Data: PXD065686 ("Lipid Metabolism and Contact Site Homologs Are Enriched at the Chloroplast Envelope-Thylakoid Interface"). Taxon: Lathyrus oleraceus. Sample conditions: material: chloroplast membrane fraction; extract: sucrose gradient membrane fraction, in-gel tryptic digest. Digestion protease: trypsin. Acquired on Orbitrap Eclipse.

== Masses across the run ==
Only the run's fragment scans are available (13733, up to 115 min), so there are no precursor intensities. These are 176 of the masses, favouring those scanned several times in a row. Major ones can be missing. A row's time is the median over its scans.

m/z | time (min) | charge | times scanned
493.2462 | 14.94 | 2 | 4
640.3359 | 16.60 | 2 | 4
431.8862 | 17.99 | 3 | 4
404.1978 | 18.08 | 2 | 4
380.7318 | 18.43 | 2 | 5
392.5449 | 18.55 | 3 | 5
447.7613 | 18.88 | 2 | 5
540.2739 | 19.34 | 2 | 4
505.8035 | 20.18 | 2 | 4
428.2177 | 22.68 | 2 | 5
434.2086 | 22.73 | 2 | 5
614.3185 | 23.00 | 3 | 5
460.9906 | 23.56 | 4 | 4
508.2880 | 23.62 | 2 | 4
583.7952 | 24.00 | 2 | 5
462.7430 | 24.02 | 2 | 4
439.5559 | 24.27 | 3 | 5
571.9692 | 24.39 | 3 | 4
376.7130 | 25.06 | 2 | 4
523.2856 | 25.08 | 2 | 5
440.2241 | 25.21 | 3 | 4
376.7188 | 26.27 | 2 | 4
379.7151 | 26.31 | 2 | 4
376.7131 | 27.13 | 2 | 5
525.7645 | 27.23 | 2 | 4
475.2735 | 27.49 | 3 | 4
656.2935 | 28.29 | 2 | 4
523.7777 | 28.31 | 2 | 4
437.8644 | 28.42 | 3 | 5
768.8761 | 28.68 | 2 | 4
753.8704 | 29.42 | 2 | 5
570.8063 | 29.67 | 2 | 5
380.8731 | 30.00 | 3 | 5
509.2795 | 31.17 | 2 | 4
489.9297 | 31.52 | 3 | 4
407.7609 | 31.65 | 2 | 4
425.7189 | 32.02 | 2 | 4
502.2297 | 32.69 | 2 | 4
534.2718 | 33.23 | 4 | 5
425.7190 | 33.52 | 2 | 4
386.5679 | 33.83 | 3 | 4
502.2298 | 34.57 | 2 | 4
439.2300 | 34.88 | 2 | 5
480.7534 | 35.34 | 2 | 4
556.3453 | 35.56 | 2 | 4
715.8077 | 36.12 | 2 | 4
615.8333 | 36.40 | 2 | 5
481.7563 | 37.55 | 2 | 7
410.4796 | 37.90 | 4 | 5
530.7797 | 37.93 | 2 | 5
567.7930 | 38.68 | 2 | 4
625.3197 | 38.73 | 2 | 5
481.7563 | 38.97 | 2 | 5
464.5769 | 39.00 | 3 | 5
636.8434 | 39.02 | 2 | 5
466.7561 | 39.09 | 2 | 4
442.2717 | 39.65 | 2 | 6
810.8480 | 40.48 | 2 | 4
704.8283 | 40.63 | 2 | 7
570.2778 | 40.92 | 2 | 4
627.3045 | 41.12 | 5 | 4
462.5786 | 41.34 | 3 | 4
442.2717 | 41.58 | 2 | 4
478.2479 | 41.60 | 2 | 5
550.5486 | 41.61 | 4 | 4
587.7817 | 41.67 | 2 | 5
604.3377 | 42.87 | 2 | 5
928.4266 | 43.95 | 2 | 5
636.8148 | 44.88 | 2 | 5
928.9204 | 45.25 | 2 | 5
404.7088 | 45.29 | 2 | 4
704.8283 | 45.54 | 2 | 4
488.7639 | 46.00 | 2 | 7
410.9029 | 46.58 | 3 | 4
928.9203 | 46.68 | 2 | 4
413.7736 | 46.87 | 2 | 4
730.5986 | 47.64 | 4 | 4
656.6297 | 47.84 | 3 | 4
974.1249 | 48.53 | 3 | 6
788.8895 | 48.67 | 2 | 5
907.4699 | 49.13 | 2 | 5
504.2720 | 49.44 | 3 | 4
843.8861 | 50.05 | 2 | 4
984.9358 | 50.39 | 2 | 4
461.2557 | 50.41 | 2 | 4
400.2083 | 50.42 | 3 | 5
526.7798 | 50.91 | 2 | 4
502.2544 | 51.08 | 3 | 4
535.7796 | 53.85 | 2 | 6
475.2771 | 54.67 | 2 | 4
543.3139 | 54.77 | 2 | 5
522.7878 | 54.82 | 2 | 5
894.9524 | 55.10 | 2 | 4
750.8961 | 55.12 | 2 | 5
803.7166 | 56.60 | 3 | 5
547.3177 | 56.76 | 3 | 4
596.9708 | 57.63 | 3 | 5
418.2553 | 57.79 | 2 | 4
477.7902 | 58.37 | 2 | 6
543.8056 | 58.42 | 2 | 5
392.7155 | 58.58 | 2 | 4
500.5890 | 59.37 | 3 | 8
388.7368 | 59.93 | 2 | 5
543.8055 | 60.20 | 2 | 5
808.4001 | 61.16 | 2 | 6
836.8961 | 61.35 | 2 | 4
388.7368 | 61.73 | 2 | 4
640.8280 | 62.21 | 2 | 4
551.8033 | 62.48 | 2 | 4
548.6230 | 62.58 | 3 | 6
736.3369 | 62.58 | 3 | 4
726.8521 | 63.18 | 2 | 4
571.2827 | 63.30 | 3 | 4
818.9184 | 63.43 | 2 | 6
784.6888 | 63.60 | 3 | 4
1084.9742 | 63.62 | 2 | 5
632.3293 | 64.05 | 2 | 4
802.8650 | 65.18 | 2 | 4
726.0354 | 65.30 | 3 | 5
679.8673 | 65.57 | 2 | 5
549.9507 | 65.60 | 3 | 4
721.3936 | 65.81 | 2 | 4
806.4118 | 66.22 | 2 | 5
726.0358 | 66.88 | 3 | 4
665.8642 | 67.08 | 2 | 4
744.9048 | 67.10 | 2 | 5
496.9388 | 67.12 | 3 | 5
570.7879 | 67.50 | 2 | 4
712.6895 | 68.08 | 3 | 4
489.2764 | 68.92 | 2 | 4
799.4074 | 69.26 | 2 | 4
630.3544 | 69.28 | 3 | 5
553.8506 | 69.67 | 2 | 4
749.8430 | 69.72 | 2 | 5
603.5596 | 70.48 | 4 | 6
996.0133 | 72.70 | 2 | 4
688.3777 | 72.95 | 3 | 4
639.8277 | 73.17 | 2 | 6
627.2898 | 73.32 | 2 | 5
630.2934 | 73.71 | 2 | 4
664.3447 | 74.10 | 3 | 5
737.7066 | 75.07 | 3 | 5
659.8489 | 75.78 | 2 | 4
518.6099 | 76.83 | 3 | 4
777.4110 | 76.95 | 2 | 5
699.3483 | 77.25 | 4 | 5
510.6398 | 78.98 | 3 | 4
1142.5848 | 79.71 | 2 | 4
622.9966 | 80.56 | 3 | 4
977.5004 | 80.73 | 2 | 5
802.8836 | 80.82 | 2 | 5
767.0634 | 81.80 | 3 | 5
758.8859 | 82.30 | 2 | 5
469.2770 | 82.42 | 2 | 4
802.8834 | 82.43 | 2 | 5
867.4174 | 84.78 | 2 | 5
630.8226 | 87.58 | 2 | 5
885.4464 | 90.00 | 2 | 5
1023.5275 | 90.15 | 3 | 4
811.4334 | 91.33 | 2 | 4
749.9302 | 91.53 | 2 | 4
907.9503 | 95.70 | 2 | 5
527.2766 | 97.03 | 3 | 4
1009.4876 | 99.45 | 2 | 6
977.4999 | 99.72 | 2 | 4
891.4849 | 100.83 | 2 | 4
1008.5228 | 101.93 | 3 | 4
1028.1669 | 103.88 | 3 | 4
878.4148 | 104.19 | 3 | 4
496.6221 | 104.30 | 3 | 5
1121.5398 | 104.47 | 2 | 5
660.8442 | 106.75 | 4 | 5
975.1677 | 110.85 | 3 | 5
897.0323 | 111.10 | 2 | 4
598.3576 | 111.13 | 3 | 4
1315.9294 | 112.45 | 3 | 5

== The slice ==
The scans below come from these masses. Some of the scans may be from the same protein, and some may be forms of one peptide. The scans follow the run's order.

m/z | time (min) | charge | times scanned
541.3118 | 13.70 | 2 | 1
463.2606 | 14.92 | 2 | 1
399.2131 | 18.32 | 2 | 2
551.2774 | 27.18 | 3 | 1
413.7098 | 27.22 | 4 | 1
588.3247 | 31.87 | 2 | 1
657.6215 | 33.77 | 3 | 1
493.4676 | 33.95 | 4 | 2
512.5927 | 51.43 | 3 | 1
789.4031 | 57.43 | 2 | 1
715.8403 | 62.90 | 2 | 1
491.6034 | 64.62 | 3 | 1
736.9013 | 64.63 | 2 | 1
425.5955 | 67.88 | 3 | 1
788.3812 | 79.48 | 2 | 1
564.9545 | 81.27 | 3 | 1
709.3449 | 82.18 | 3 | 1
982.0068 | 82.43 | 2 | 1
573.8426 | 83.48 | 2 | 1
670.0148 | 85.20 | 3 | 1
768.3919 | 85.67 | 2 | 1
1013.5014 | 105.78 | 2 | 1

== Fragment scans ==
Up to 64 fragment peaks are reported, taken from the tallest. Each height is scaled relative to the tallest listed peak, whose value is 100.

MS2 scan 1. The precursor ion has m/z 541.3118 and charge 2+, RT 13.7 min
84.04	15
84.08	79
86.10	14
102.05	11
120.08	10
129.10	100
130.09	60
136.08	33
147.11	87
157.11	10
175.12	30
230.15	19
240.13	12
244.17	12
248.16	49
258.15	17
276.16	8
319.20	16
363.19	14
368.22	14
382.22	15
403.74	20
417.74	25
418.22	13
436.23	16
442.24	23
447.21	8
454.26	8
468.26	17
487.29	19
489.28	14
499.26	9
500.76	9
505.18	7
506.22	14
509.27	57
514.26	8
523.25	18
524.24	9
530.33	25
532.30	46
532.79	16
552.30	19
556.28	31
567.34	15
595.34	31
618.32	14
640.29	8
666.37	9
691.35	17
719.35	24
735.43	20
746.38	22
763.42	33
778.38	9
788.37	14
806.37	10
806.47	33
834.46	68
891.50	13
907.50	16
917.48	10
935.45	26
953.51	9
Plausible peptides: {"RKFYPAATK": "near certain, 99%"}
Ion assignments:
| m/z | ion |
|---|---|
| 84.08 | imm(K-NH3) |
| 120.08 | imm(F) |
| 129.10 | y1-H2O |
| 130.09 | y1-NH3 |
| 136.08 | imm(Y) |
| 147.11 | y1 |
| 230.15 | y2-H2O |
| 240.13 | int. PAA |
| 248.16 | y2 |
| 319.20 | y3 |
| 382.22 | b6^2 |
| 417.74 | b7^2 |
| 454.26 | y8-H2O^2 |
| 468.26 | b8^2 |
| 487.29 | y5 |
| 532.30 | prec-H2O^2 |
| 567.34 | a4 |
| 595.34 | b4 |
| 735.43 | a6 |
| 763.42 | b6 |
| 806.47 | a7 |
| 834.46 | b7 |
| 907.50 | y8-H2O |

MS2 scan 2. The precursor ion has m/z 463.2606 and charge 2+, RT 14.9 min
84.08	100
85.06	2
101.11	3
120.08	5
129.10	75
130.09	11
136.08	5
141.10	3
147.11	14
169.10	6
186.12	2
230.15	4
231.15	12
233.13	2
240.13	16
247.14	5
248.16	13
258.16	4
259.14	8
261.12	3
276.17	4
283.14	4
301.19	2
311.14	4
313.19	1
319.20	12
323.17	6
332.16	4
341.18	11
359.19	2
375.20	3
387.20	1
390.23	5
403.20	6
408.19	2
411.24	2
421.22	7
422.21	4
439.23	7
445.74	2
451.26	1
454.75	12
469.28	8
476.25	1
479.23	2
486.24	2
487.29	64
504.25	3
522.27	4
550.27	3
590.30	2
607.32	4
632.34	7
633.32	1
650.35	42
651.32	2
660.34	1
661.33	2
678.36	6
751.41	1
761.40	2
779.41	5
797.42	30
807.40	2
Against scan 1, the neutral mass is about 156.10 Da lighter. Shared peaks include scan 1's y1, y2, y3 and y5. Moved by the same mass: scan 1's b4 to 439.23 (b3 here), b6 to 607.32 (b5 here), b7 to 678.36 (b6 here).
Plausible peptides: {"KFYPAATK": "near certain, 99%"}
Ion assignments:
| m/z | ion |
|---|---|
| 84.08 | imm(K-NH3) |
| 101.11 | a1 |
| 120.08 | imm(F) |
| 129.10 | y1-H2O |
| 130.09 | y1-NH3 |
| 136.08 | imm(Y) |
| 141.10 | int. PA-CO |
| 147.11 | y1 |
| 169.10 | int. PA |
| 230.15 | y2-H2O |
| 233.13 | int. YP-CO |
| 240.13 | int. PAA |
| 248.16 | y2 |
| 258.16 | b2-H2O |
| 259.14 | b2-NH3 |
| 261.12 | int. YP |
| 276.17 | b2 |
| 283.14 | int. FY-CO |
| 301.19 | y3-H2O |
| 311.14 | int. FY |
| 319.20 | y3 |
| 332.16 | int. YPA |
| 341.18 | int. PAAT |
| 390.23 | y4 |
| 403.20 | int. YPAA |
| 408.19 | int. FYP |
| 411.24 | a3 |
| 421.22 | b3-H2O |
| 422.21 | b3-NH3 |
| 439.23 | b3 |
| 454.75 | prec-NH3^2 |
| 469.28 | y5-H2O |
| 479.23 | int. FYPA |
| 487.29 | y5 |
| 590.30 | b5-NH3 |
| 607.32 | b5 |
| 632.34 | y6-H2O |
| 633.32 | y6-NH3 |
| 650.35 | y6 |
| 661.33 | b6-NH3 |
| 678.36 | b6 |
| 751.41 | a7 |
| 761.40 | b7-H2O |
| 779.41 | b7 |
| 797.42 | y7 |

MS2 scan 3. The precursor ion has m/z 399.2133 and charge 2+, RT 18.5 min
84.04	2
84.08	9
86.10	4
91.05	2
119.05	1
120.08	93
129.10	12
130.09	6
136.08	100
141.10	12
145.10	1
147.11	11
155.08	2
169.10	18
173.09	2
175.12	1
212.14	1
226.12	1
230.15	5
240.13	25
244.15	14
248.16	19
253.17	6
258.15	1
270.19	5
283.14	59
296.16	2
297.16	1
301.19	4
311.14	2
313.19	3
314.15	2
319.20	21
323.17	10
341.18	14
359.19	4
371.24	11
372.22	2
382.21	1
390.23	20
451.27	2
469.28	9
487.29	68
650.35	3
Against scan 2, the neutral mass is about 128.09 Da lighter. Shared peaks include that scan's y1, y2, y3, y4, y5 and y6. Moved by the same mass: scan 2's b3 to 311.14 (b2 here).
Plausible peptides: {"FYPAATK": "near certain, 99%"}
Ion assignments:
| m/z | ion |
|---|---|
| 84.08 | imm(K-NH3) |
| 120.08 | imm(F) |
| 129.10 | y1-H2O |
| 130.09 | y1-NH3 |
| 136.08 | imm(Y) |
| 141.10 | int. PA-CO |
| 145.10 | int. AT-CO |
| 147.11 | y1 |
| 155.08 | int. AT-H2O |
| 169.10 | int. PA |
| 173.09 | int. AT |
| 230.15 | y2-H2O |
| 240.13 | int. PAA |
| 244.15 | y5^2 |
| 248.16 | y2 |
| 283.14 | a2 |
| 301.19 | y3-H2O |
| 311.14 | b2 |
| 319.20 | y3 |
| 341.18 | int. PAAT |
| 372.22 | y4-H2O |
| 390.23 | y4 |
| 469.28 | y5-H2O |
| 487.29 | y5 |
| 650.35 | y6 |

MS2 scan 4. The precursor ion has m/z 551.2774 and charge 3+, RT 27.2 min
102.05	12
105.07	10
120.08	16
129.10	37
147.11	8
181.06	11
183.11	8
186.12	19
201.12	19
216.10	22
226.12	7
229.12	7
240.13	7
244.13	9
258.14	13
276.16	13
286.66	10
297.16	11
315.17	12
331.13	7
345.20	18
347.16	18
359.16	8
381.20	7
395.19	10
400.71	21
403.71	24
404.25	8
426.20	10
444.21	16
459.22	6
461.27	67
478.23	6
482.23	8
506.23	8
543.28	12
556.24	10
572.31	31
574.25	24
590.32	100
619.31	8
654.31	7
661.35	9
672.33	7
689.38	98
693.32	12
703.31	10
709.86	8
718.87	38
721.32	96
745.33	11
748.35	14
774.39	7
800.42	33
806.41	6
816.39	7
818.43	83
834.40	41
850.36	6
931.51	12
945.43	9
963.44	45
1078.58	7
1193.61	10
Plausible peptides: {"SQDKDFLEVEGKEK": "near certain, 99%"}
Ion assignments:
| m/z | ion |
|---|---|
| 102.05 | imm(E) |
| 120.08 | imm(F) |
| 129.10 | y1-H2O |
| 147.11 | y1 |
| 186.12 | int. GK |
| 201.12 | int. EV-CO |
| 216.10 | b2 |
| 229.12 | int. EV |
| 244.13 | int. DK |
| 258.14 | y2-H2O |
| 276.16 | y2 |
| 286.66 | y5-H2O^2 |
| 297.16 | int. EGK-H2O |
| 315.17 | int. EGK |
| 331.13 | b3 |
| 345.20 | y6^2 |
| 359.16 | int. DKD |
| 400.71 | y7-H2O^2 |
| 404.25 | y3 |
| 444.21 | int. EGKE |
| 459.22 | b4 |
| 461.27 | y4 |
| 482.23 | b8^2 |
| 506.23 | int. DKDF |
| 556.24 | b5-H2O |
| 572.31 | y5-H2O |
| 574.25 | b5 |
| 590.32 | y5 |
| 661.35 | y11^2 |
| 689.38 | y6 |
| 693.32 | a6 |
| 703.31 | b6-H2O |
| 709.86 | y12-H2O^2 |
| 718.87 | y12^2 |
| 721.32 | b6 |
| 774.39 | y13-NH3^2 |
| 800.42 | y7-H2O |
| 806.41 | a7 |
| 816.39 | b7-H2O |
| 818.43 | y7 |
| 834.40 | b7 |
| 931.51 | y8 |
| 945.43 | b8-H2O |
| 963.44 | b8 |
| 1078.58 | y9 |
| 1193.61 | y10 |

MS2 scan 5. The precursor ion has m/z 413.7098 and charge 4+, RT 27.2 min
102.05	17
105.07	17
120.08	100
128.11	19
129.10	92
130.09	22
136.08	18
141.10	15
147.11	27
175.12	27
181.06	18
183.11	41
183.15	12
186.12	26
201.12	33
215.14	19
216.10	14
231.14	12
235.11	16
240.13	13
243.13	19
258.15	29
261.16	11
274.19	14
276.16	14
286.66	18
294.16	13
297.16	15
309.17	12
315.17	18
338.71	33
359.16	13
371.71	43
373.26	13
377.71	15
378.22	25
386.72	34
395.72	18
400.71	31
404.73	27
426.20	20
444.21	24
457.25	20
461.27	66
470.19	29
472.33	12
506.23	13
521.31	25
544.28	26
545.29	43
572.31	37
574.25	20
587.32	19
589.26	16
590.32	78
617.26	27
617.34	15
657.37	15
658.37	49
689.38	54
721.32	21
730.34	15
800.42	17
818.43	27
The same neutral mass as scan 4, in a different charge state and at about the same time. The peaks in common include that scan's b5, b6, y1, y2, y4, y5, y6 and y7.
Plausible peptides: {"SQDKDFLEVEGKEK": "near certain, 99%"}
Ion assignments:
| m/z | ion |
|---|---|
| 102.05 | imm(E) |
| 120.08 | imm(F) |
| 129.10 | y1-H2O |
| 130.09 | y1-NH3 |
| 147.11 | y1 |
| 216.10 | b2 |
| 231.14 | y4^2 |
| 258.15 | y2-H2O |
| 276.16 | y2 |
| 286.66 | y5-H2O^2 |
| 297.16 | int. EGK-H2O |
| 315.17 | int. EGK |
| 359.16 | int. DKD |
| 400.71 | y7-H2O^2 |
| 444.21 | int. EGKE |
| 457.25 | y8-H2O^2 |
| 461.27 | y4 |
| 506.23 | int. DKDF |
| 572.31 | y5-H2O |
| 574.25 | b5 |
| 590.32 | y5 |
| 689.38 | y6 |
| 721.32 | b6 |
| 800.42 | y7-H2O |
| 818.43 | y7 |

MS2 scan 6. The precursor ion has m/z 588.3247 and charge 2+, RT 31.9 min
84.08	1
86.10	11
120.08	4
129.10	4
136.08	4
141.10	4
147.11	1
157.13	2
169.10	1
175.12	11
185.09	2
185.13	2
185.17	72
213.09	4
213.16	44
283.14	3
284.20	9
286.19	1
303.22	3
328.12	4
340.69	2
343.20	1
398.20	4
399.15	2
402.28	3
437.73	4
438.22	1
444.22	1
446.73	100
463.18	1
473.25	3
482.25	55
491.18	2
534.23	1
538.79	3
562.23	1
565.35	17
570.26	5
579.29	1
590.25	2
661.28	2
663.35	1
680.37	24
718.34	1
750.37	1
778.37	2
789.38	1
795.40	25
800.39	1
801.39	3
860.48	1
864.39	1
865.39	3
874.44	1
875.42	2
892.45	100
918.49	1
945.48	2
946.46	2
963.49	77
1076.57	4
Plausible peptides: {"VIAPDDYVKR": "near certain, 99%"}
Ion assignments:
| m/z | ion |
|---|---|
| 84.08 | imm(K-NH3) |
| 86.10 | imm(L/I) |
| 136.08 | imm(Y) |
| 141.10 | int. AP-CO |
| 157.13 | int. IA-CO |
| 169.10 | int. AP |
| 175.12 | y1 |
| 185.09 | int. PD-CO |
| 185.13 | int. IA |
| 185.17 | a2 |
| 213.09 | int. PD |
| 213.16 | b2 |
| 284.20 | b3 |
| 286.19 | y2-NH3 |
| 303.22 | y2 |
| 328.12 | int. PDD |
| 340.69 | y5^2 |
| 398.20 | y6^2 |
| 399.15 | int. APDD |
| 402.28 | y3 |
| 437.73 | y7-H2O^2 |
| 438.22 | y7-NH3^2 |
| 446.73 | y7^2 |
| 473.25 | y8-H2O^2 |
| 482.25 | y8^2 |
| 491.18 | int. PDDY |
| 538.79 | y9^2 |
| 565.35 | y4 |
| 590.25 | int. PDDYV |
| 663.35 | y5-NH3 |
| 680.37 | y5 |
| 718.34 | int. PDDYVK |
| 778.37 | y6-NH3 |
| 795.40 | y6 |
| 874.44 | y7-H2O |
| 875.42 | y7-NH3 |
| 892.45 | y7 |
| 945.48 | y8-H2O |
| 946.46 | y8-NH3 |
| 963.49 | y8 |
| 1076.57 | y9 |

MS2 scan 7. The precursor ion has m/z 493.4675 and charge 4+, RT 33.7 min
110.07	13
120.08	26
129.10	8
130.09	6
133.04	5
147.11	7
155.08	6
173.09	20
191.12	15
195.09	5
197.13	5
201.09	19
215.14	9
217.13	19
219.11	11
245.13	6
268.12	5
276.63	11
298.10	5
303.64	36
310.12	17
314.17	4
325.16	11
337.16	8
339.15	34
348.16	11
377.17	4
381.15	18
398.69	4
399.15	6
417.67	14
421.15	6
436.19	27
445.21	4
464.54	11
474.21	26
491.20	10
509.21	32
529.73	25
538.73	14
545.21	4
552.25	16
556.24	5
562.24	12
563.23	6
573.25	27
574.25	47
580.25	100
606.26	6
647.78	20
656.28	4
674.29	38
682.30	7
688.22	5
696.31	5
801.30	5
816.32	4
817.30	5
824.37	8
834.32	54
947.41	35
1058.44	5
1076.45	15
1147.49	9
Plausible peptides: {"AQHGDAPFAELC(+57.02)THC(+57.02)EK": "near certain, 99%"}
Ion assignments:
| m/z | ion |
|---|---|
| 110.07 | imm(H) |
| 120.08 | imm(F) |
| 129.10 | y1-H2O |
| 130.09 | y1-NH3 |
| 133.04 | imm(C(cam)) |
| 147.11 | y1 |
| 173.09 | int. AE-CO |
| 191.12 | int. FA-CO |
| 195.09 | int. HG |
| 201.09 | int. AE |
| 217.13 | int. PF-CO |
| 219.11 | int. FA |
| 245.13 | int. PF |
| 298.10 | int. HC(+57.02) |
| 310.12 | int. HGD |
| 314.17 | int. AEL |
| 337.16 | b3 |
| 339.15 | b7^2 |
| 348.16 | int. FAE |
| 381.15 | int. HGDA |
| 399.15 | int. C(+57.02)TH |
| 417.67 | y6^2 |
| 436.19 | y3 |
| 445.21 | int. PFAE |
| 464.54 | y11^3 |
| 474.21 | y7^2 |
| 491.20 | b5-H2O |
| 509.21 | b5 |
| 529.73 | y8-H2O^2 |
| 538.73 | y8^2 |
| 552.25 | a6 |
| 562.24 | b6-H2O |
| 573.25 | y4 |
| 574.25 | y9^2 |
| 580.25 | b6 |
| 647.78 | y10^2 |
| 656.28 | y5-H2O |
| 674.29 | y5 |
| 696.31 | y11^2 |
| 816.32 | y6-H2O |
| 817.30 | y6-NH3 |
| 824.37 | b8 |
| 834.32 | y6 |
| 947.41 | y7 |
| 1058.44 | y8-H2O |
| 1076.45 | y8 |
| 1147.49 | y9 |

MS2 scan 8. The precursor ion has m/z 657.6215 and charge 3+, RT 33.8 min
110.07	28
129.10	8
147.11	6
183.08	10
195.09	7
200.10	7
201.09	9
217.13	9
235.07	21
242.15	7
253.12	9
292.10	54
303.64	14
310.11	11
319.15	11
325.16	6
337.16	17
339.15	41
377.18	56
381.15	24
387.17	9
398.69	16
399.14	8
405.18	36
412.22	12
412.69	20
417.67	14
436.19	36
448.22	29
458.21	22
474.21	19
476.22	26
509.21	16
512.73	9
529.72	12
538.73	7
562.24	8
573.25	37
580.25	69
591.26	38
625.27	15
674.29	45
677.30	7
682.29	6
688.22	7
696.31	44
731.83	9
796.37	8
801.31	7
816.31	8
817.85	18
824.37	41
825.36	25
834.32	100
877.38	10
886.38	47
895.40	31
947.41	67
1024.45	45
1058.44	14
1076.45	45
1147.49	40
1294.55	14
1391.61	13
Same neutral mass as scan 7, at another charge and at about the same time. Shared peaks include that scan's y6, y6^2, y7, y7^2, y8, y8^2, y9 and y11^2.
Plausible peptides: {"AQHGDAPFAELC(+57.02)THC(+57.02)EK": "near certain, 99%"}
Ion assignments:
| m/z | ion |
|---|---|
| 110.07 | imm(H) |
| 129.10 | y1-H2O |
| 147.11 | y1 |
| 183.08 | b2-NH3 |
| 195.09 | int. HG |
| 200.10 | b2 |
| 201.09 | int. AE |
| 310.11 | int. HGD |
| 319.15 | b3-H2O |
| 337.16 | b3 |
| 339.15 | b7^2 |
| 381.15 | int. HGDA |
| 399.14 | int. C(+57.02)TH |
| 412.69 | b8^2 |
| 417.67 | y6^2 |
| 436.19 | y3 |
| 474.21 | y7^2 |
| 509.21 | b5 |
| 512.73 | b10^2 |
| 529.72 | y8-H2O^2 |
| 538.73 | y8^2 |
| 562.24 | b6-H2O |
| 573.25 | y4 |
| 580.25 | b6 |
| 591.26 | y15^3 |
| 674.29 | y5 |
| 677.30 | b7 |
| 696.31 | y11^2 |
| 731.83 | y12^2 |
| 796.37 | a8 |
| 816.31 | y6-H2O |
| 817.85 | y14^2 |
| 824.37 | b8 |
| 834.32 | y6 |
| 877.38 | y15-H2O^2 |
| 886.38 | y15^2 |
| 895.40 | b9 |
| 947.41 | y7 |
| 1024.45 | b10 |
| 1058.44 | y8-H2O |
| 1076.45 | y8 |
| 1147.49 | y9 |
| 1294.55 | y10 |
| 1391.61 | y11 |

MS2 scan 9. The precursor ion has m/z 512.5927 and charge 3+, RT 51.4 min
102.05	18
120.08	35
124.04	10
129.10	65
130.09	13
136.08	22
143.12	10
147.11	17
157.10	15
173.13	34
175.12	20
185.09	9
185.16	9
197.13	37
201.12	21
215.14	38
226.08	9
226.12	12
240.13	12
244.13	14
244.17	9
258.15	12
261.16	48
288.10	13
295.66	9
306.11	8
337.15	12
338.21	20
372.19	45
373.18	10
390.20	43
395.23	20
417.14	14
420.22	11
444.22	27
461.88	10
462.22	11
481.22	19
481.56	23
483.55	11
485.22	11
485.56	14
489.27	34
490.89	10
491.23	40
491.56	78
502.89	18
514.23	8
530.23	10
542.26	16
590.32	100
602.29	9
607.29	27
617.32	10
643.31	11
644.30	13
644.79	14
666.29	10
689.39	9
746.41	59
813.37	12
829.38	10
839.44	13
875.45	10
Plausible peptides: {"ELLGM(+15.99)TEGVTVENK": "near certain, 99%"}
Ion assignments:
| m/z | ion |
|---|---|
| 102.05 | a1 |
| 129.10 | y1-H2O |
| 130.09 | y1-NH3 |
| 147.11 | y1 |
| 215.14 | a2 |
| 240.13 | int. GVT-H2O |
| 244.13 | y2-NH3 |
| 258.15 | int. GVT |
| 261.16 | y2 |
| 288.10 | int. GM(+15.99)T-H2O |
| 295.66 | y5^2 |
| 306.11 | int. GM(+15.99)T |
| 338.21 | b3-H2O |
| 372.19 | y3-H2O |
| 390.20 | y3 |
| 395.23 | b4-H2O |
| 489.27 | y4 |
| 542.26 | b5-H2O |
| 590.32 | y5 |
| 643.31 | b6-H2O |
| 689.39 | y6 |
| 746.41 | y7 |
| 829.38 | b8-H2O |
| 875.45 | y8 |

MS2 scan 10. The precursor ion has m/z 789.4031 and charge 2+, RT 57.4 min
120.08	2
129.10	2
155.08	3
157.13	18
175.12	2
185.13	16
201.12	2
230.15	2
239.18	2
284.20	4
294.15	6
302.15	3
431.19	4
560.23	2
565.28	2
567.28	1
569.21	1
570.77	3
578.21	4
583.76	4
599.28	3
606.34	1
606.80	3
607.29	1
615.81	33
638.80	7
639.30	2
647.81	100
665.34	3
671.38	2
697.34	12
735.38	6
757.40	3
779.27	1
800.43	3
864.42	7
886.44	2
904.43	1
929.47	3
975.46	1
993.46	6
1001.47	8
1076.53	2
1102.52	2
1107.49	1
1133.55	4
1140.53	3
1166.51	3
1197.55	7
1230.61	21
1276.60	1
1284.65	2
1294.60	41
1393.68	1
Plausible peptides: {"ALVPGFEEGIRDM(+15.99)K": "near certain, 99%"}
Ion assignments:
| m/z | ion |
|---|---|
| 120.08 | imm(F) |
| 129.10 | y1-H2O |
| 155.08 | int. PG |
| 157.13 | a2 |
| 185.13 | b2 |
| 230.15 | y2-CH4SO |
| 284.20 | b3 |
| 294.15 | y2 |
| 302.15 | int. PGF |
| 431.19 | int. PGFE |
| 565.28 | y4 |
| 567.28 | y10-CH4SO^2 |
| 570.77 | y9^2 |
| 599.28 | y10^2 |
| 615.81 | y11-CH4SO^2 |
| 638.80 | y11-H2O^2 |
| 639.30 | y11-NH3^2 |
| 647.81 | y11^2 |
| 665.34 | y12-CH4SO^2 |
| 671.38 | y6-CH4SO |
| 697.34 | y12^2 |
| 735.38 | y6 |
| 757.40 | prec-CH4SO^2 |
| 800.43 | y7-CH4SO |
| 864.42 | y7 |
| 929.47 | y8-CH4SO |
| 975.46 | y8-H2O |
| 993.46 | y8 |
| 1133.55 | y10-CH4SO |
| 1140.53 | y9 |
| 1197.55 | y10 |
| 1230.61 | y11-CH4SO |
| 1276.60 | y11-H2O |
| 1284.65 | b12 |
| 1294.60 | y11 |
| 1393.68 | y12 |

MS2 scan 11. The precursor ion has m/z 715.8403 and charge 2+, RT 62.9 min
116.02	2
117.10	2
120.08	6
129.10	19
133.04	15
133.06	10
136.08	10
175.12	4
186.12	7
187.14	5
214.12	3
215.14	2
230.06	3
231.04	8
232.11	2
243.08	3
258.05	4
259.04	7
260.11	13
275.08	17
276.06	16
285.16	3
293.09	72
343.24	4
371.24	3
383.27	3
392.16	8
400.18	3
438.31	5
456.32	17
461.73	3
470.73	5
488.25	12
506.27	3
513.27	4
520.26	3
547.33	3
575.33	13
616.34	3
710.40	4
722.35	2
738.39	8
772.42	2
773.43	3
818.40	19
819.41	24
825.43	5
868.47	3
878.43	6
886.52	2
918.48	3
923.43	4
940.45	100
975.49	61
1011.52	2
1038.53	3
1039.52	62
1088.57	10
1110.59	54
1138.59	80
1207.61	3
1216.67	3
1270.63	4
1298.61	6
Plausible peptides: {"RTIGFYSDVVC(+57.02)N": "near certain, 99%"}
Ion assignments:
| m/z | ion |
|---|---|
| 120.08 | imm(F) |
| 133.04 | imm(C(cam)) |
| 133.06 | y1 |
| 136.08 | imm(Y) |
| 187.14 | int. TI-CO |
| 215.14 | int. TI |
| 232.11 | int. VC(+57.02)-CO |
| 260.11 | int. VC(+57.02) |
| 275.08 | y2-H2O |
| 276.06 | y2-NH3 |
| 293.09 | y2 |
| 371.24 | b3 |
| 392.16 | y3 |
| 461.73 | b8-H2O^2 |
| 470.73 | b8^2 |
| 520.26 | b9^2 |
| 547.33 | a5 |
| 575.33 | b5 |
| 710.40 | a6 |
| 738.39 | b6 |
| 825.43 | b7 |
| 923.43 | b8-NH3 |
| 940.45 | b8 |
| 1011.52 | a9 |
| 1039.52 | b9 |
| 1110.59 | a10 |
| 1138.59 | b10 |
| 1270.63 | a11 |
| 1298.61 | b11 |

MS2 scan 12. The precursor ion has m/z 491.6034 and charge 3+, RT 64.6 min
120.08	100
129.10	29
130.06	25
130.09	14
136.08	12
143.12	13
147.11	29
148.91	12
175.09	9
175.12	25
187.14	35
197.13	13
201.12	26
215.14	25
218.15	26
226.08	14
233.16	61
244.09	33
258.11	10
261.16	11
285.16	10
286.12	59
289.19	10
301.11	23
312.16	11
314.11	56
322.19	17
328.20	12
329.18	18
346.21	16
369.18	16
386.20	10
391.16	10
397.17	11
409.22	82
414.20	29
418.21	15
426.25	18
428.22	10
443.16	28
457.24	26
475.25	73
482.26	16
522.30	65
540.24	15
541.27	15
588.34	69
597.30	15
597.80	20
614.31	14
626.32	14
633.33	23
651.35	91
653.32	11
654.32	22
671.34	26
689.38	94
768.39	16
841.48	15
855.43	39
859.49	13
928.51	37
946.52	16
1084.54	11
Plausible peptides: {"LGNEISGLTLEQAK": "near certain, 99%"}
Ion assignments:
| m/z | ion |
|---|---|
| 129.10 | y1-H2O |
| 130.09 | y1-NH3 |
| 143.12 | a2 |
| 147.11 | y1 |
| 201.12 | y2-NH3 |
| 218.15 | y2 |
| 285.16 | b3 |
| 301.11 | int. GNE |
| 328.20 | y3-H2O |
| 329.18 | y3-NH3 |
| 346.21 | y3 |
| 386.20 | a4 |
| 397.17 | b4-NH3 |
| 414.20 | b4 |
| 457.24 | y4-H2O |
| 475.25 | y4 |
| 588.34 | y5 |
| 614.31 | b6 |
| 653.32 | b7-H2O |
| 689.38 | y6 |
| 841.48 | y8-H2O |
| 859.49 | y8 |
| 928.51 | y9-H2O |
| 946.52 | y9 |

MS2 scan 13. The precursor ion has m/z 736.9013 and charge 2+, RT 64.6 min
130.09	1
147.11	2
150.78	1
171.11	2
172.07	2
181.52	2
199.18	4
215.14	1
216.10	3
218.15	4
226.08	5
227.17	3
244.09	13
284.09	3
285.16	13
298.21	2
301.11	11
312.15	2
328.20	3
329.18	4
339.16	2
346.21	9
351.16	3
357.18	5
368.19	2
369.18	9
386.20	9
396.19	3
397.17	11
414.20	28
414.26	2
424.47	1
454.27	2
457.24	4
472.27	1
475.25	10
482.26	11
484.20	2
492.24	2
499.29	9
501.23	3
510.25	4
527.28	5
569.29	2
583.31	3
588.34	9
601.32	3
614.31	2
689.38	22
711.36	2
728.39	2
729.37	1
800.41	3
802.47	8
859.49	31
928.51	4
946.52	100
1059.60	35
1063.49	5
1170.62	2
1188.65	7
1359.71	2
The same neutral mass as scan 12, at another charge and at about the same time. The peaks in common include that scan's y1, y2, y3, y4, y5, y6, y8 and y9.
Plausible peptides: {"LGNEISGLTLEQAK": "near certain, 99%"}
Ion assignments:
| m/z | ion |
|---|---|
| 130.09 | y1-NH3 |
| 147.11 | y1 |
| 171.11 | b2 |
| 172.07 | int. GN |
| 215.14 | int. LT |
| 216.10 | int. NE-CO |
| 218.15 | y2 |
| 226.08 | int. NE-H2O |
| 244.09 | int. NE |
| 285.16 | b3 |
| 301.11 | int. GNE |
| 328.20 | y3-H2O |
| 329.18 | y3-NH3 |
| 339.16 | int. NEI-H2O |
| 346.21 | y3 |
| 357.18 | int. NEI |
| 386.20 | a4 |
| 396.19 | b4-H2O |
| 397.17 | b4-NH3 |
| 414.20 | b4 |
| 457.24 | y4-H2O |
| 475.25 | y4 |
| 499.29 | a5 |
| 510.25 | b5-NH3 |
| 527.28 | b5 |
| 588.34 | y5 |
| 614.31 | b6 |
| 689.38 | y6 |
| 728.39 | prec-NH3^2 |
| 802.47 | y7 |
| 859.49 | y8 |
| 928.51 | y9-H2O |
| 946.52 | y9 |
| 1059.60 | y10 |
| 1188.65 | y11 |
| 1359.71 | y13 |

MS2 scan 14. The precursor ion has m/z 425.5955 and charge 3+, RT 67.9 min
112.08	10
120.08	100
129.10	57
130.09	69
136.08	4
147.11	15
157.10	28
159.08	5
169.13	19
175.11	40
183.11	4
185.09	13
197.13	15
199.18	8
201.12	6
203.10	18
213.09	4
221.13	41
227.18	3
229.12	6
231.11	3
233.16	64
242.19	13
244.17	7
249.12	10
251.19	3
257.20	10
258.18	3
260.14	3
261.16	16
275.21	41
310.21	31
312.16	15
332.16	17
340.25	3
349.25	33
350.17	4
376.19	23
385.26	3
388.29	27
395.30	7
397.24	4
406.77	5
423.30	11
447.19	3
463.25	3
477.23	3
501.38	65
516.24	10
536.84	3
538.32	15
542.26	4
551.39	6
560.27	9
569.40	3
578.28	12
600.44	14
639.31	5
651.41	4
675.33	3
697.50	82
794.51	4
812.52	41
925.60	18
Plausible peptides: {"TTFLDPVLIKK": "near certain, 99%"}
Ion assignments:
| m/z | ion |
|---|---|
| 120.08 | imm(F) |
| 129.10 | y1-H2O |
| 130.09 | y1-NH3 |
| 147.11 | y1 |
| 169.13 | int. PV-CO |
| 175.11 | a2 |
| 185.09 | b2-H2O |
| 197.13 | int. PV |
| 199.18 | int. LI-CO |
| 201.12 | int. LD-CO |
| 203.10 | b2 |
| 213.09 | int. DP |
| 221.13 | int. TF-CO |
| 227.18 | int. LI |
| 229.12 | int. LD |
| 231.11 | int. TF-H2O |
| 233.16 | int. FL-CO |
| 242.19 | int. IK |
| 249.12 | int. TF |
| 251.19 | y4^2 |
| 257.20 | y2-H2O |
| 258.18 | y2-NH3 |
| 261.16 | int. FL |
| 275.21 | y2 |
| 310.21 | int. PVL |
| 312.16 | int. DPV |
| 332.16 | b3-H2O |
| 349.25 | y6^2 |
| 350.17 | b3 |
| 376.19 | int. FLD |
| 388.29 | y3 |
| 406.77 | y7^2 |
| 423.30 | int. PVLI |
| 463.25 | b4 |
| 477.23 | int. TFLD |
| 501.38 | y4 |
| 536.84 | y9^2 |
| 551.39 | int. PVLIK |
| 560.27 | b5-H2O |
| 578.28 | b5 |
| 600.44 | y5 |
| 675.33 | b6 |
| 697.50 | y6 |
| 794.51 | y7-H2O |
| 812.52 | y7 |
| 925.60 | y8 |

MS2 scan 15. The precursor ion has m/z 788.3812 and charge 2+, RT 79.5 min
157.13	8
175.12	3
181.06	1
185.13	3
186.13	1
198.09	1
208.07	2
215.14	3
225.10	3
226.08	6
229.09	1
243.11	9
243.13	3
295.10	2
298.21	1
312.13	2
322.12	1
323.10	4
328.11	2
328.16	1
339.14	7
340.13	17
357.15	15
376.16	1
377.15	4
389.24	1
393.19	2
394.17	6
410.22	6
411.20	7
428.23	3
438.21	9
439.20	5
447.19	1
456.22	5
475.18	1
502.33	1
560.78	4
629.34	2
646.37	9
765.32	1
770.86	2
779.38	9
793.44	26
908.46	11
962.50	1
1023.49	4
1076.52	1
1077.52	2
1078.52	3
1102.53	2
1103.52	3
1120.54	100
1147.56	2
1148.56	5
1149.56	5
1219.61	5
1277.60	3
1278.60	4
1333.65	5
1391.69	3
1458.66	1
Plausible peptides: {"QNNVPDDFPNFIR": "near certain, 99%"}
Ion assignments:
| m/z | ion |
|---|---|
| 175.12 | y1 |
| 225.10 | b2-H2O |
| 226.08 | b2-NH3 |
| 229.09 | int. NN |
| 243.11 | b2 |
| 328.11 | int. PDD |
| 328.16 | int. NNV |
| 339.14 | b3-H2O |
| 340.13 | b3-NH3 |
| 357.15 | b3 |
| 428.23 | a4 |
| 438.21 | b4-H2O |
| 439.20 | b4-NH3 |
| 456.22 | b4 |
| 475.18 | int. PDDF |
| 560.78 | y9^2 |
| 629.34 | y5-NH3 |
| 646.37 | y5 |
| 765.32 | b7-H2O |
| 779.38 | prec-H2O^2 |
| 793.44 | y6 |
| 908.46 | y7 |
| 1023.49 | y8 |
| 1102.53 | y9-H2O |
| 1103.52 | y9-NH3 |
| 1120.54 | y9 |
| 1219.61 | y10 |
| 1333.65 | y11 |

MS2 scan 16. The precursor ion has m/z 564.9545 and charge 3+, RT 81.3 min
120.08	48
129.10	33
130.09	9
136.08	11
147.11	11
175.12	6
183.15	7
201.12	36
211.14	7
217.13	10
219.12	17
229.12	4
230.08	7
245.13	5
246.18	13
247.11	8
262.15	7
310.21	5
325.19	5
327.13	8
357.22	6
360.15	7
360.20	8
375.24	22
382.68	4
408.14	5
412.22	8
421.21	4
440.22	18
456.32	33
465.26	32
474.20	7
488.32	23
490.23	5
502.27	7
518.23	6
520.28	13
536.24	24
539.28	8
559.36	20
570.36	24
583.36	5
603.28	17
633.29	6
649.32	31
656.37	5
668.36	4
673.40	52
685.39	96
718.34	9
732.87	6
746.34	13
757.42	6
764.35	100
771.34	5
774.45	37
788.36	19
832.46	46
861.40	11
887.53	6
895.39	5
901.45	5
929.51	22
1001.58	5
Plausible peptides: {"DLKYEDPFDNPLVK": "near certain, 99%"}
Ion assignments:
| m/z | ion |
|---|---|
| 120.08 | imm(F) |
| 129.10 | y1-H2O |
| 130.09 | y1-NH3 |
| 136.08 | imm(Y) |
| 147.11 | y1 |
| 183.15 | int. PL-CO |
| 201.12 | a2 |
| 211.14 | int. PL |
| 217.13 | int. PF-CO |
| 229.12 | b2 |
| 230.08 | int. DN |
| 245.13 | int. PF |
| 246.18 | y2 |
| 310.21 | int. PLV |
| 325.19 | int. NPL |
| 327.13 | int. DNP |
| 357.22 | b3 |
| 360.15 | int. DPF |
| 382.68 | b6^2 |
| 408.14 | int. YED |
| 421.21 | int. KYE |
| 440.22 | int. DNPL |
| 456.32 | y4 |
| 465.26 | y8^2 |
| 474.20 | int. PFDN |
| 502.27 | b4-H2O |
| 520.28 | b4 |
| 536.24 | int. KYED |
| 570.36 | y5 |
| 649.32 | b5 |
| 668.36 | y6-NH3 |
| 685.39 | y6 |
| 732.87 | y12^2 |
| 746.34 | b6-H2O |
| 764.35 | b6 |
| 832.46 | y7 |
| 861.40 | b7 |
| 929.51 | y8 |

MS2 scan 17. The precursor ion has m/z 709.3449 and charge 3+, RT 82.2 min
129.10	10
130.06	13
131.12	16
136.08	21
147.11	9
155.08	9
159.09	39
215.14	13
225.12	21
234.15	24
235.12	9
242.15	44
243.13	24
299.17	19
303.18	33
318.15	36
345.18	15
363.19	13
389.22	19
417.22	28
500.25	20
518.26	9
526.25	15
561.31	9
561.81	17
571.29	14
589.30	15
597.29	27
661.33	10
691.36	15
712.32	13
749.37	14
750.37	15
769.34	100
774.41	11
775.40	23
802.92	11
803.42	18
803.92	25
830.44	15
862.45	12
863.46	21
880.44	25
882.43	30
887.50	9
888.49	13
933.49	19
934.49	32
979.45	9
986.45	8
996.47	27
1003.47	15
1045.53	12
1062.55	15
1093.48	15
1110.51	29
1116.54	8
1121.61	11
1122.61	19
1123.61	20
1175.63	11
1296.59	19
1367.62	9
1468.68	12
Plausible peptides: {"IQPGYVTAWNNLGDAYESK": "near certain, 99%"}
Ion assignments:
| m/z | ion |
|---|---|
| 129.10 | y1-H2O |
| 136.08 | imm(Y) |
| 147.11 | y1 |
| 155.08 | int. PG |
| 159.09 | imm(W) |
| 225.12 | b2-NH3 |
| 234.15 | y2 |
| 242.15 | b2 |
| 318.15 | int. PGY |
| 345.18 | y3-H2O |
| 363.19 | y3 |
| 417.22 | int. PGYV |
| 518.26 | int. PGYVT |
| 526.25 | y4 |
| 589.30 | int. PGYVTA |
| 597.29 | y5 |
| 712.32 | y6 |
| 769.34 | y7 |
| 830.44 | b8 |
| 882.43 | y8 |
| 979.45 | y9-NH3 |
| 996.47 | y9 |
| 1093.48 | y10-NH3 |
| 1110.51 | y10 |
| 1296.59 | y11 |
| 1367.62 | y12 |
| 1468.68 | y13 |

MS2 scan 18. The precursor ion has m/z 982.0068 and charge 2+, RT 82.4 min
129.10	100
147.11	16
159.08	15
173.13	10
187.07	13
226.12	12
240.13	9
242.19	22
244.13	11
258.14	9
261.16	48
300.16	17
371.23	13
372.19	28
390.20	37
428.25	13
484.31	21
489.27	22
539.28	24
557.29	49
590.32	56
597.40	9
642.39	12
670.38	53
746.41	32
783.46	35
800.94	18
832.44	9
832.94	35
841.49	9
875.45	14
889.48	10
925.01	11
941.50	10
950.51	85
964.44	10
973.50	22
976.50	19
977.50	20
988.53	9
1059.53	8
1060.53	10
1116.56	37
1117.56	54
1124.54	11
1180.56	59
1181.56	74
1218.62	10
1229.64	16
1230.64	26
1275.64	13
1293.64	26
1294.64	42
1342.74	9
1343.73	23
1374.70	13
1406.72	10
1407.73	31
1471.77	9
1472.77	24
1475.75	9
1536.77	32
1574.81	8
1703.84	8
Compared with scan 9, this peptide measures about 427.24 Da heavier. Recurring here: scan 9's y1, y2, y3, y4, y5, y7 and y8.
Plausible peptides: {"DALKELLGM(+15.99)TEGVTVENK": "near certain, 99%"}
Ion assignments:
| m/z | ion |
|---|---|
| 129.10 | y1-H2O |
| 147.11 | y1 |
| 159.08 | a2 |
| 187.07 | b2 |
| 240.13 | int. KE-H2O |
| 242.19 | int. LK |
| 244.13 | y2-NH3 |
| 258.14 | int. KE |
| 261.16 | y2 |
| 300.16 | b3 |
| 371.23 | int. LKE |
| 372.19 | y3-H2O |
| 390.20 | y3 |
| 428.25 | b4 |
| 484.31 | int. LKEL |
| 489.27 | y4 |
| 539.28 | b5-H2O |
| 557.29 | b5 |
| 590.32 | y5 |
| 642.39 | a6 |
| 670.38 | b6 |
| 746.41 | y7 |
| 783.46 | b7 |
| 832.44 | y15^2 |
| 875.45 | y8 |
| 973.50 | prec-NH3^2 |
| 976.50 | y9 |
| 977.50 | y9 M+1 |
| 1059.53 | y10-CH4SO |
| 1060.53 | y10-CH4SO M+1 |
| 1116.56 | y11-CH4SO |
| 1180.56 | y11 |
| 1181.56 | y11 M+1 |
| 1229.64 | y12-CH4SO |
| 1293.64 | y12 |
| 1406.72 | y13 |
| 1471.77 | y14-CH4SO |

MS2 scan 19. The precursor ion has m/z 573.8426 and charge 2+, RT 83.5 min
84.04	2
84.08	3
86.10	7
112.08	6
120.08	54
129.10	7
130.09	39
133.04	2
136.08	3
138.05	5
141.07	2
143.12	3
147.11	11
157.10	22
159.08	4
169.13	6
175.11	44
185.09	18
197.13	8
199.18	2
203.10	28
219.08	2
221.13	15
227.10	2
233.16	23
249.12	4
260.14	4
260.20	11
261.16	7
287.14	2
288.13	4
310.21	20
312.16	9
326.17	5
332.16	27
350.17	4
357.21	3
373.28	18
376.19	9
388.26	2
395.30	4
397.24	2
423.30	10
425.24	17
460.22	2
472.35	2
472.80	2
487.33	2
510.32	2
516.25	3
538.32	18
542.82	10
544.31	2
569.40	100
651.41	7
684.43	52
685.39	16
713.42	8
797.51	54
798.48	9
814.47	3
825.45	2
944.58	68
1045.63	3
Against scan 14, the neutral mass is about 128.09 Da lighter. Shared peaks include that scan's b2, b3 and y1. Shifted by that mass: that scan's y3 to 260.20 (y2 here), y4 to 373.28 (y3 here), y5 to 472.35 (y4 here), y6 to 569.40 (y5 here), y7 to 684.43 (y6 here).
Plausible peptides: {"TTFLDPVLIK": "near certain, 99%"}
Ion assignments:
| m/z | ion |
|---|---|
| 84.08 | imm(K-NH3) |
| 86.10 | imm(L/I) |
| 120.08 | imm(F) |
| 129.10 | y1-H2O |
| 130.09 | y1-NH3 |
| 147.11 | y1 |
| 169.13 | int. PV-CO |
| 175.11 | a2 |
| 185.09 | b2-H2O |
| 197.13 | int. PV |
| 203.10 | b2 |
| 221.13 | int. TF-CO |
| 233.16 | int. FL-CO |
| 249.12 | int. TF |
| 260.20 | y2 |
| 261.16 | int. FL |
| 310.21 | int. PVL |
| 312.16 | int. DPV |
| 326.17 | int. LDP |
| 332.16 | b3-H2O |
| 350.17 | b3 |
| 373.28 | y3 |
| 376.19 | int. FLD |
| 423.30 | int. PVLI |
| 425.24 | int. LDPV |
| 472.35 | y4 |
| 472.80 | y8^2 |
| 569.40 | y5 |
| 684.43 | y6 |
| 797.51 | y7 |
| 944.58 | y8 |
| 1045.63 | y9 |

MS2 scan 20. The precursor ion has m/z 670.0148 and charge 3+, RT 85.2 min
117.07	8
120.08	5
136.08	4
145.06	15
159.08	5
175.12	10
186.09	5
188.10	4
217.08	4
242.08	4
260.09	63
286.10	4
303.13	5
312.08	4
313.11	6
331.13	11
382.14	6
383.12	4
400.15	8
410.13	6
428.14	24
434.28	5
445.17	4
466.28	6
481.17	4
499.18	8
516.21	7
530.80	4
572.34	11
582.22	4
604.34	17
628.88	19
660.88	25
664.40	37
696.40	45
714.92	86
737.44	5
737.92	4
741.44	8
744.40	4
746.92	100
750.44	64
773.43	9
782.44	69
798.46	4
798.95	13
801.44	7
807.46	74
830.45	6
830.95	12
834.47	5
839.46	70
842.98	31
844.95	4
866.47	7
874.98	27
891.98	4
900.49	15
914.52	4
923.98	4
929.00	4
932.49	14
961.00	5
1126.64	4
Plausible peptides: {"SGDANATALFELGAVM(+15.99)LRR": "near certain, 99%"}
Ion assignments:
| m/z | ion |
|---|---|
| 117.07 | a2 |
| 120.08 | imm(F) |
| 145.06 | b2 |
| 175.12 | y1 |
| 186.09 | int. AN |
| 242.08 | b3-H2O |
| 260.09 | b3 |
| 303.13 | a4 |
| 313.11 | b4-H2O |
| 331.13 | b4 |
| 428.14 | b5-NH3 |
| 434.28 | y8-CH4SO^2 |
| 445.17 | b5 |
| 466.28 | y8^2 |
| 499.18 | b6-NH3 |
| 516.21 | b6 |
| 530.80 | y9^2 |
| 572.34 | y10-CH4SO^2 |
| 604.34 | y10^2 |
| 628.88 | y11-CH4SO^2 |
| 660.88 | y11^2 |
| 664.40 | y12-CH4SO^2 |
| 696.40 | y12^2 |
| 714.92 | y13-CH4SO^2 |
| 737.92 | y13-H2O^2 |
| 746.92 | y13^2 |
| 750.44 | y14-CH4SO^2 |
| 773.43 | y14-H2O^2 |
| 782.44 | y14^2 |
| 801.44 | y7-NH3 |
| 807.46 | y15-CH4SO^2 |
| 830.45 | y15-H2O^2 |
| 830.95 | y15-NH3^2 |
| 839.46 | y15^2 |
| 842.98 | y16-CH4SO^2 |
| 866.47 | y16-NH3^2 |
| 874.98 | y16^2 |
| 900.49 | y17-CH4SO^2 |
| 914.52 | y8-NH3 |
| 923.98 | y17-NH3^2 |
| 929.00 | y18-CH4SO^2 |
| 932.49 | y17^2 |
| 961.00 | y18^2 |

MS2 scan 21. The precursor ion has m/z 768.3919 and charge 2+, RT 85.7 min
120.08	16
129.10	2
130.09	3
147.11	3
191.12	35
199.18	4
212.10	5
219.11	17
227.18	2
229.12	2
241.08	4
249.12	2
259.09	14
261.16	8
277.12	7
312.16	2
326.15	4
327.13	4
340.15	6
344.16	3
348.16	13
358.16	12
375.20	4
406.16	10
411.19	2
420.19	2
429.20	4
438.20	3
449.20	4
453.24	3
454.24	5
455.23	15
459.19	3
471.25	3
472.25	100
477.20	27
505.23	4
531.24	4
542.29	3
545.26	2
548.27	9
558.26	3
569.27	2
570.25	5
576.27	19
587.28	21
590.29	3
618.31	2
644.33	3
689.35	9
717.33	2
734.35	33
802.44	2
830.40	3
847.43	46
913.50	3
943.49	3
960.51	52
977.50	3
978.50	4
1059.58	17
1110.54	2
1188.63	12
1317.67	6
Plausible peptides: {"AFEEVILFDPNNK": "near certain, 99%"}
Ion assignments:
| m/z | ion |
|---|---|
| 120.08 | imm(F) |
| 129.10 | y1-H2O |
| 130.09 | y1-NH3 |
| 147.11 | y1 |
| 191.12 | a2 |
| 199.18 | int. IL-CO |
| 212.10 | int. PN |
| 219.11 | b2 |
| 227.18 | int. IL |
| 229.12 | int. EV |
| 241.08 | int. EE-H2O |
| 249.12 | int. FE-CO |
| 259.09 | int. EE |
| 261.16 | y2 |
| 277.12 | int. FE |
| 326.15 | int. PNN |
| 327.13 | int. DPN |
| 340.15 | int. EEV-H2O |
| 348.16 | b3 |
| 358.16 | int. EEV |
| 375.20 | y3 |
| 406.16 | int. FEE |
| 449.20 | a4 |
| 454.24 | y4-H2O |
| 455.23 | y4-NH3 |
| 459.19 | b4-H2O |
| 471.25 | int. EEVI |
| 472.25 | y4 |
| 477.20 | b4 |
| 505.23 | int. FEEV |
| 548.27 | a5 |
| 558.26 | b5-H2O |
| 569.27 | y5-H2O |
| 570.25 | y5-NH3 |
| 576.27 | b5 |
| 587.28 | y5 |
| 689.35 | b6 |
| 717.33 | y6-NH3 |
| 734.35 | y6 |
| 802.44 | b7 |
| 830.40 | y7-NH3 |
| 847.43 | y7 |
| 943.49 | y8-NH3 |
| 960.51 | y8 |
| 1059.58 | y9 |
| 1188.63 | y10 |
| 1317.67 | y11 |

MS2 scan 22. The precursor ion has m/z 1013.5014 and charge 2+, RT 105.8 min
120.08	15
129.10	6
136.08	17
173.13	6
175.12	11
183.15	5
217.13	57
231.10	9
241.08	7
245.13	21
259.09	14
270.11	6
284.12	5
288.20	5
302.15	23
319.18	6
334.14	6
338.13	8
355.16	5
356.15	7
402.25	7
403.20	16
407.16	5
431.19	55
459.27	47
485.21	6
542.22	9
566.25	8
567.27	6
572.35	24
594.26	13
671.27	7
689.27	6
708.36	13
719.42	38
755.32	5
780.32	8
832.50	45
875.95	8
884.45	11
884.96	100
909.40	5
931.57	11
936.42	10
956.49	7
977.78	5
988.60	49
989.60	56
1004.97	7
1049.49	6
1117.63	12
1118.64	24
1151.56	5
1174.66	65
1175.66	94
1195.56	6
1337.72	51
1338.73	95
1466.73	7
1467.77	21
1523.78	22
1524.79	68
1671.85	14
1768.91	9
Plausible peptides: {"EEPFGEYGEGVLFIGNLR": "near certain, 99%"}
Ion assignments:
| m/z | ion |
|---|---|
| 120.08 | imm(F) |
| 136.08 | imm(Y) |
| 175.12 | y1 |
| 231.10 | a2 |
| 241.08 | b2-H2O |
| 259.09 | b2 |
| 288.20 | y2 |
| 302.15 | int. PFG |
| 334.14 | int. FGE |
| 338.13 | b3-H2O |
| 402.25 | y3 |
| 407.16 | int. GEYG |
| 431.19 | int. EPFG |
| 459.27 | y4 |
| 542.22 | b5-H2O |
| 572.35 | y5 |
| 594.26 | int. PFGEY |
| 671.27 | b6-H2O |
| 689.27 | b6 |
| 719.42 | y6 |
| 832.50 | y7 |
| 875.95 | y16-NH3^2 |
| 884.45 | y16^2 |
| 931.57 | y8 |
| 988.60 | y9 |
| 989.60 | y9 M+1 |
| 1117.63 | y10 |
| 1174.66 | y11 |
| 1175.66 | y11 M+1 |
| 1337.72 | y12 |
| 1523.78 | y14 |

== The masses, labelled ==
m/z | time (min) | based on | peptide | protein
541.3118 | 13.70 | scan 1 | RKFYPAATK | Tetratricopeptide repeat domain-containing protein pyg7 (A0A9D5A6Y0)
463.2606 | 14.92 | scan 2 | KFYPAATK | Tetratricopeptide repeat domain-containing protein pyg7 (A0A9D5A6Y0)
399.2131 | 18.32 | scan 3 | FYPAATK | Tetratricopeptide repeat domain-containing protein pyg7 (A0A9D5A6Y0)
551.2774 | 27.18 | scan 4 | SQDKDFLEVEGKEK | Rhodanese-like domain-containing protein 10 (A0A9D4VZX6)
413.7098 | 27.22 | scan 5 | SQDKDFLEVEGKEK | Rhodanese-like domain-containing protein 10 (A0A9D4VZX6)
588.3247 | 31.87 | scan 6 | VIAPDDYVKR | peptidylprolyl isomerase (A0A9D4XLM0)
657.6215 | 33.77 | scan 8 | AQHGDAPFAELC(+57.02)THC(+57.02)EK | Carbonic anhydrase, chloroplastic (P17067)
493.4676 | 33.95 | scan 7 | AQHGDAPFAELC(+57.02)THC(+57.02)EK | Carbonic anhydrase, chloroplastic (P17067)
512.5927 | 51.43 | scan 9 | ELLGM(+15.99)TEGVTVENK | Tetratricopeptide repeat domain-containing protein pyg7 (A0A9D5A6Y0)
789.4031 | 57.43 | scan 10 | ALVPGFEEGIRDM(+15.99)K | peptidylprolyl isomerase (A0A9D4XLM0)
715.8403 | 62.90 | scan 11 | RTIGFYSDVVC(+57.02)N | peptidylprolyl isomerase (A0A9D4XLM0)
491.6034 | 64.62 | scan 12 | LGNEISGLTLEQAK | 60S ribosomal protein L12 (A0A9D5BEX2)
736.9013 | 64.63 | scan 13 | LGNEISGLTLEQAK | 60S ribosomal protein L12 (A0A9D5BEX2)
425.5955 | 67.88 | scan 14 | TTFLDPVLIKK | Germin-like protein (A0A9D4XNZ2)
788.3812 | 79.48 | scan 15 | QNNVPDDFPNFIR | peptidylprolyl isomerase (A0A9D4XLM0)
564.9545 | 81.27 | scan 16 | DLKYEDPFDNPLVK | Sister chromatid cohesion protein 1 (A0A9D4WI47)
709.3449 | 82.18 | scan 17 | IQPGYVTAWNNLGDAYESK | Tetratricopeptide repeat domain-containing protein pyg7 (A0A9D5A6Y0)
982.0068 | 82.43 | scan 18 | DALKELLGM(+15.99)TEGVTVENK | Tetratricopeptide repeat domain-containing protein pyg7 (A0A9D5A6Y0)
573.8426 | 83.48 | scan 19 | TTFLDPVLIK | Germin-like protein (A0A9D4XNZ2)
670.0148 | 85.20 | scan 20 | SGDANATALFELGAVM(+15.99)LRR | Tetratricopeptide repeat domain-containing protein pyg7 (A0A9D5A6Y0)
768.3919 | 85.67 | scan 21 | AFEEVILFDPNNK | Tetratricopeptide repeat domain-containing protein pyg7 (A0A9D5A6Y0)
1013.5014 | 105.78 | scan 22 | EEPFGEYGEGVLFIGNLR | Zinc metalloprotease egy1 (A0A9D5B2Z6)

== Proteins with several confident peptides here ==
- Scans 1, 2, 3, 9, 17, 18, 20 and 21: 8 peptides of Tetratricopeptide repeat domain-containing protein pyg7 (KIW84_065046, A0A9D5A6Y0). These scans cover residues 184-210, 256-274, 283-295 and 302-319 of its 319 residues.
- Scans 6, 10, 11 and 15: 4 peptides of peptidylprolyl isomerase (KIW84_046351, A0A9D4XLM0). These scans cover residues 103-115, 122-131, 186-199 and 243-254 of its 254 residues.
- Scans 14 and 19: 2 peptides of Germin-like protein (KIW84_045737, A0A9D4XNZ2). These scans cover residues 210-220 of its 229 residues.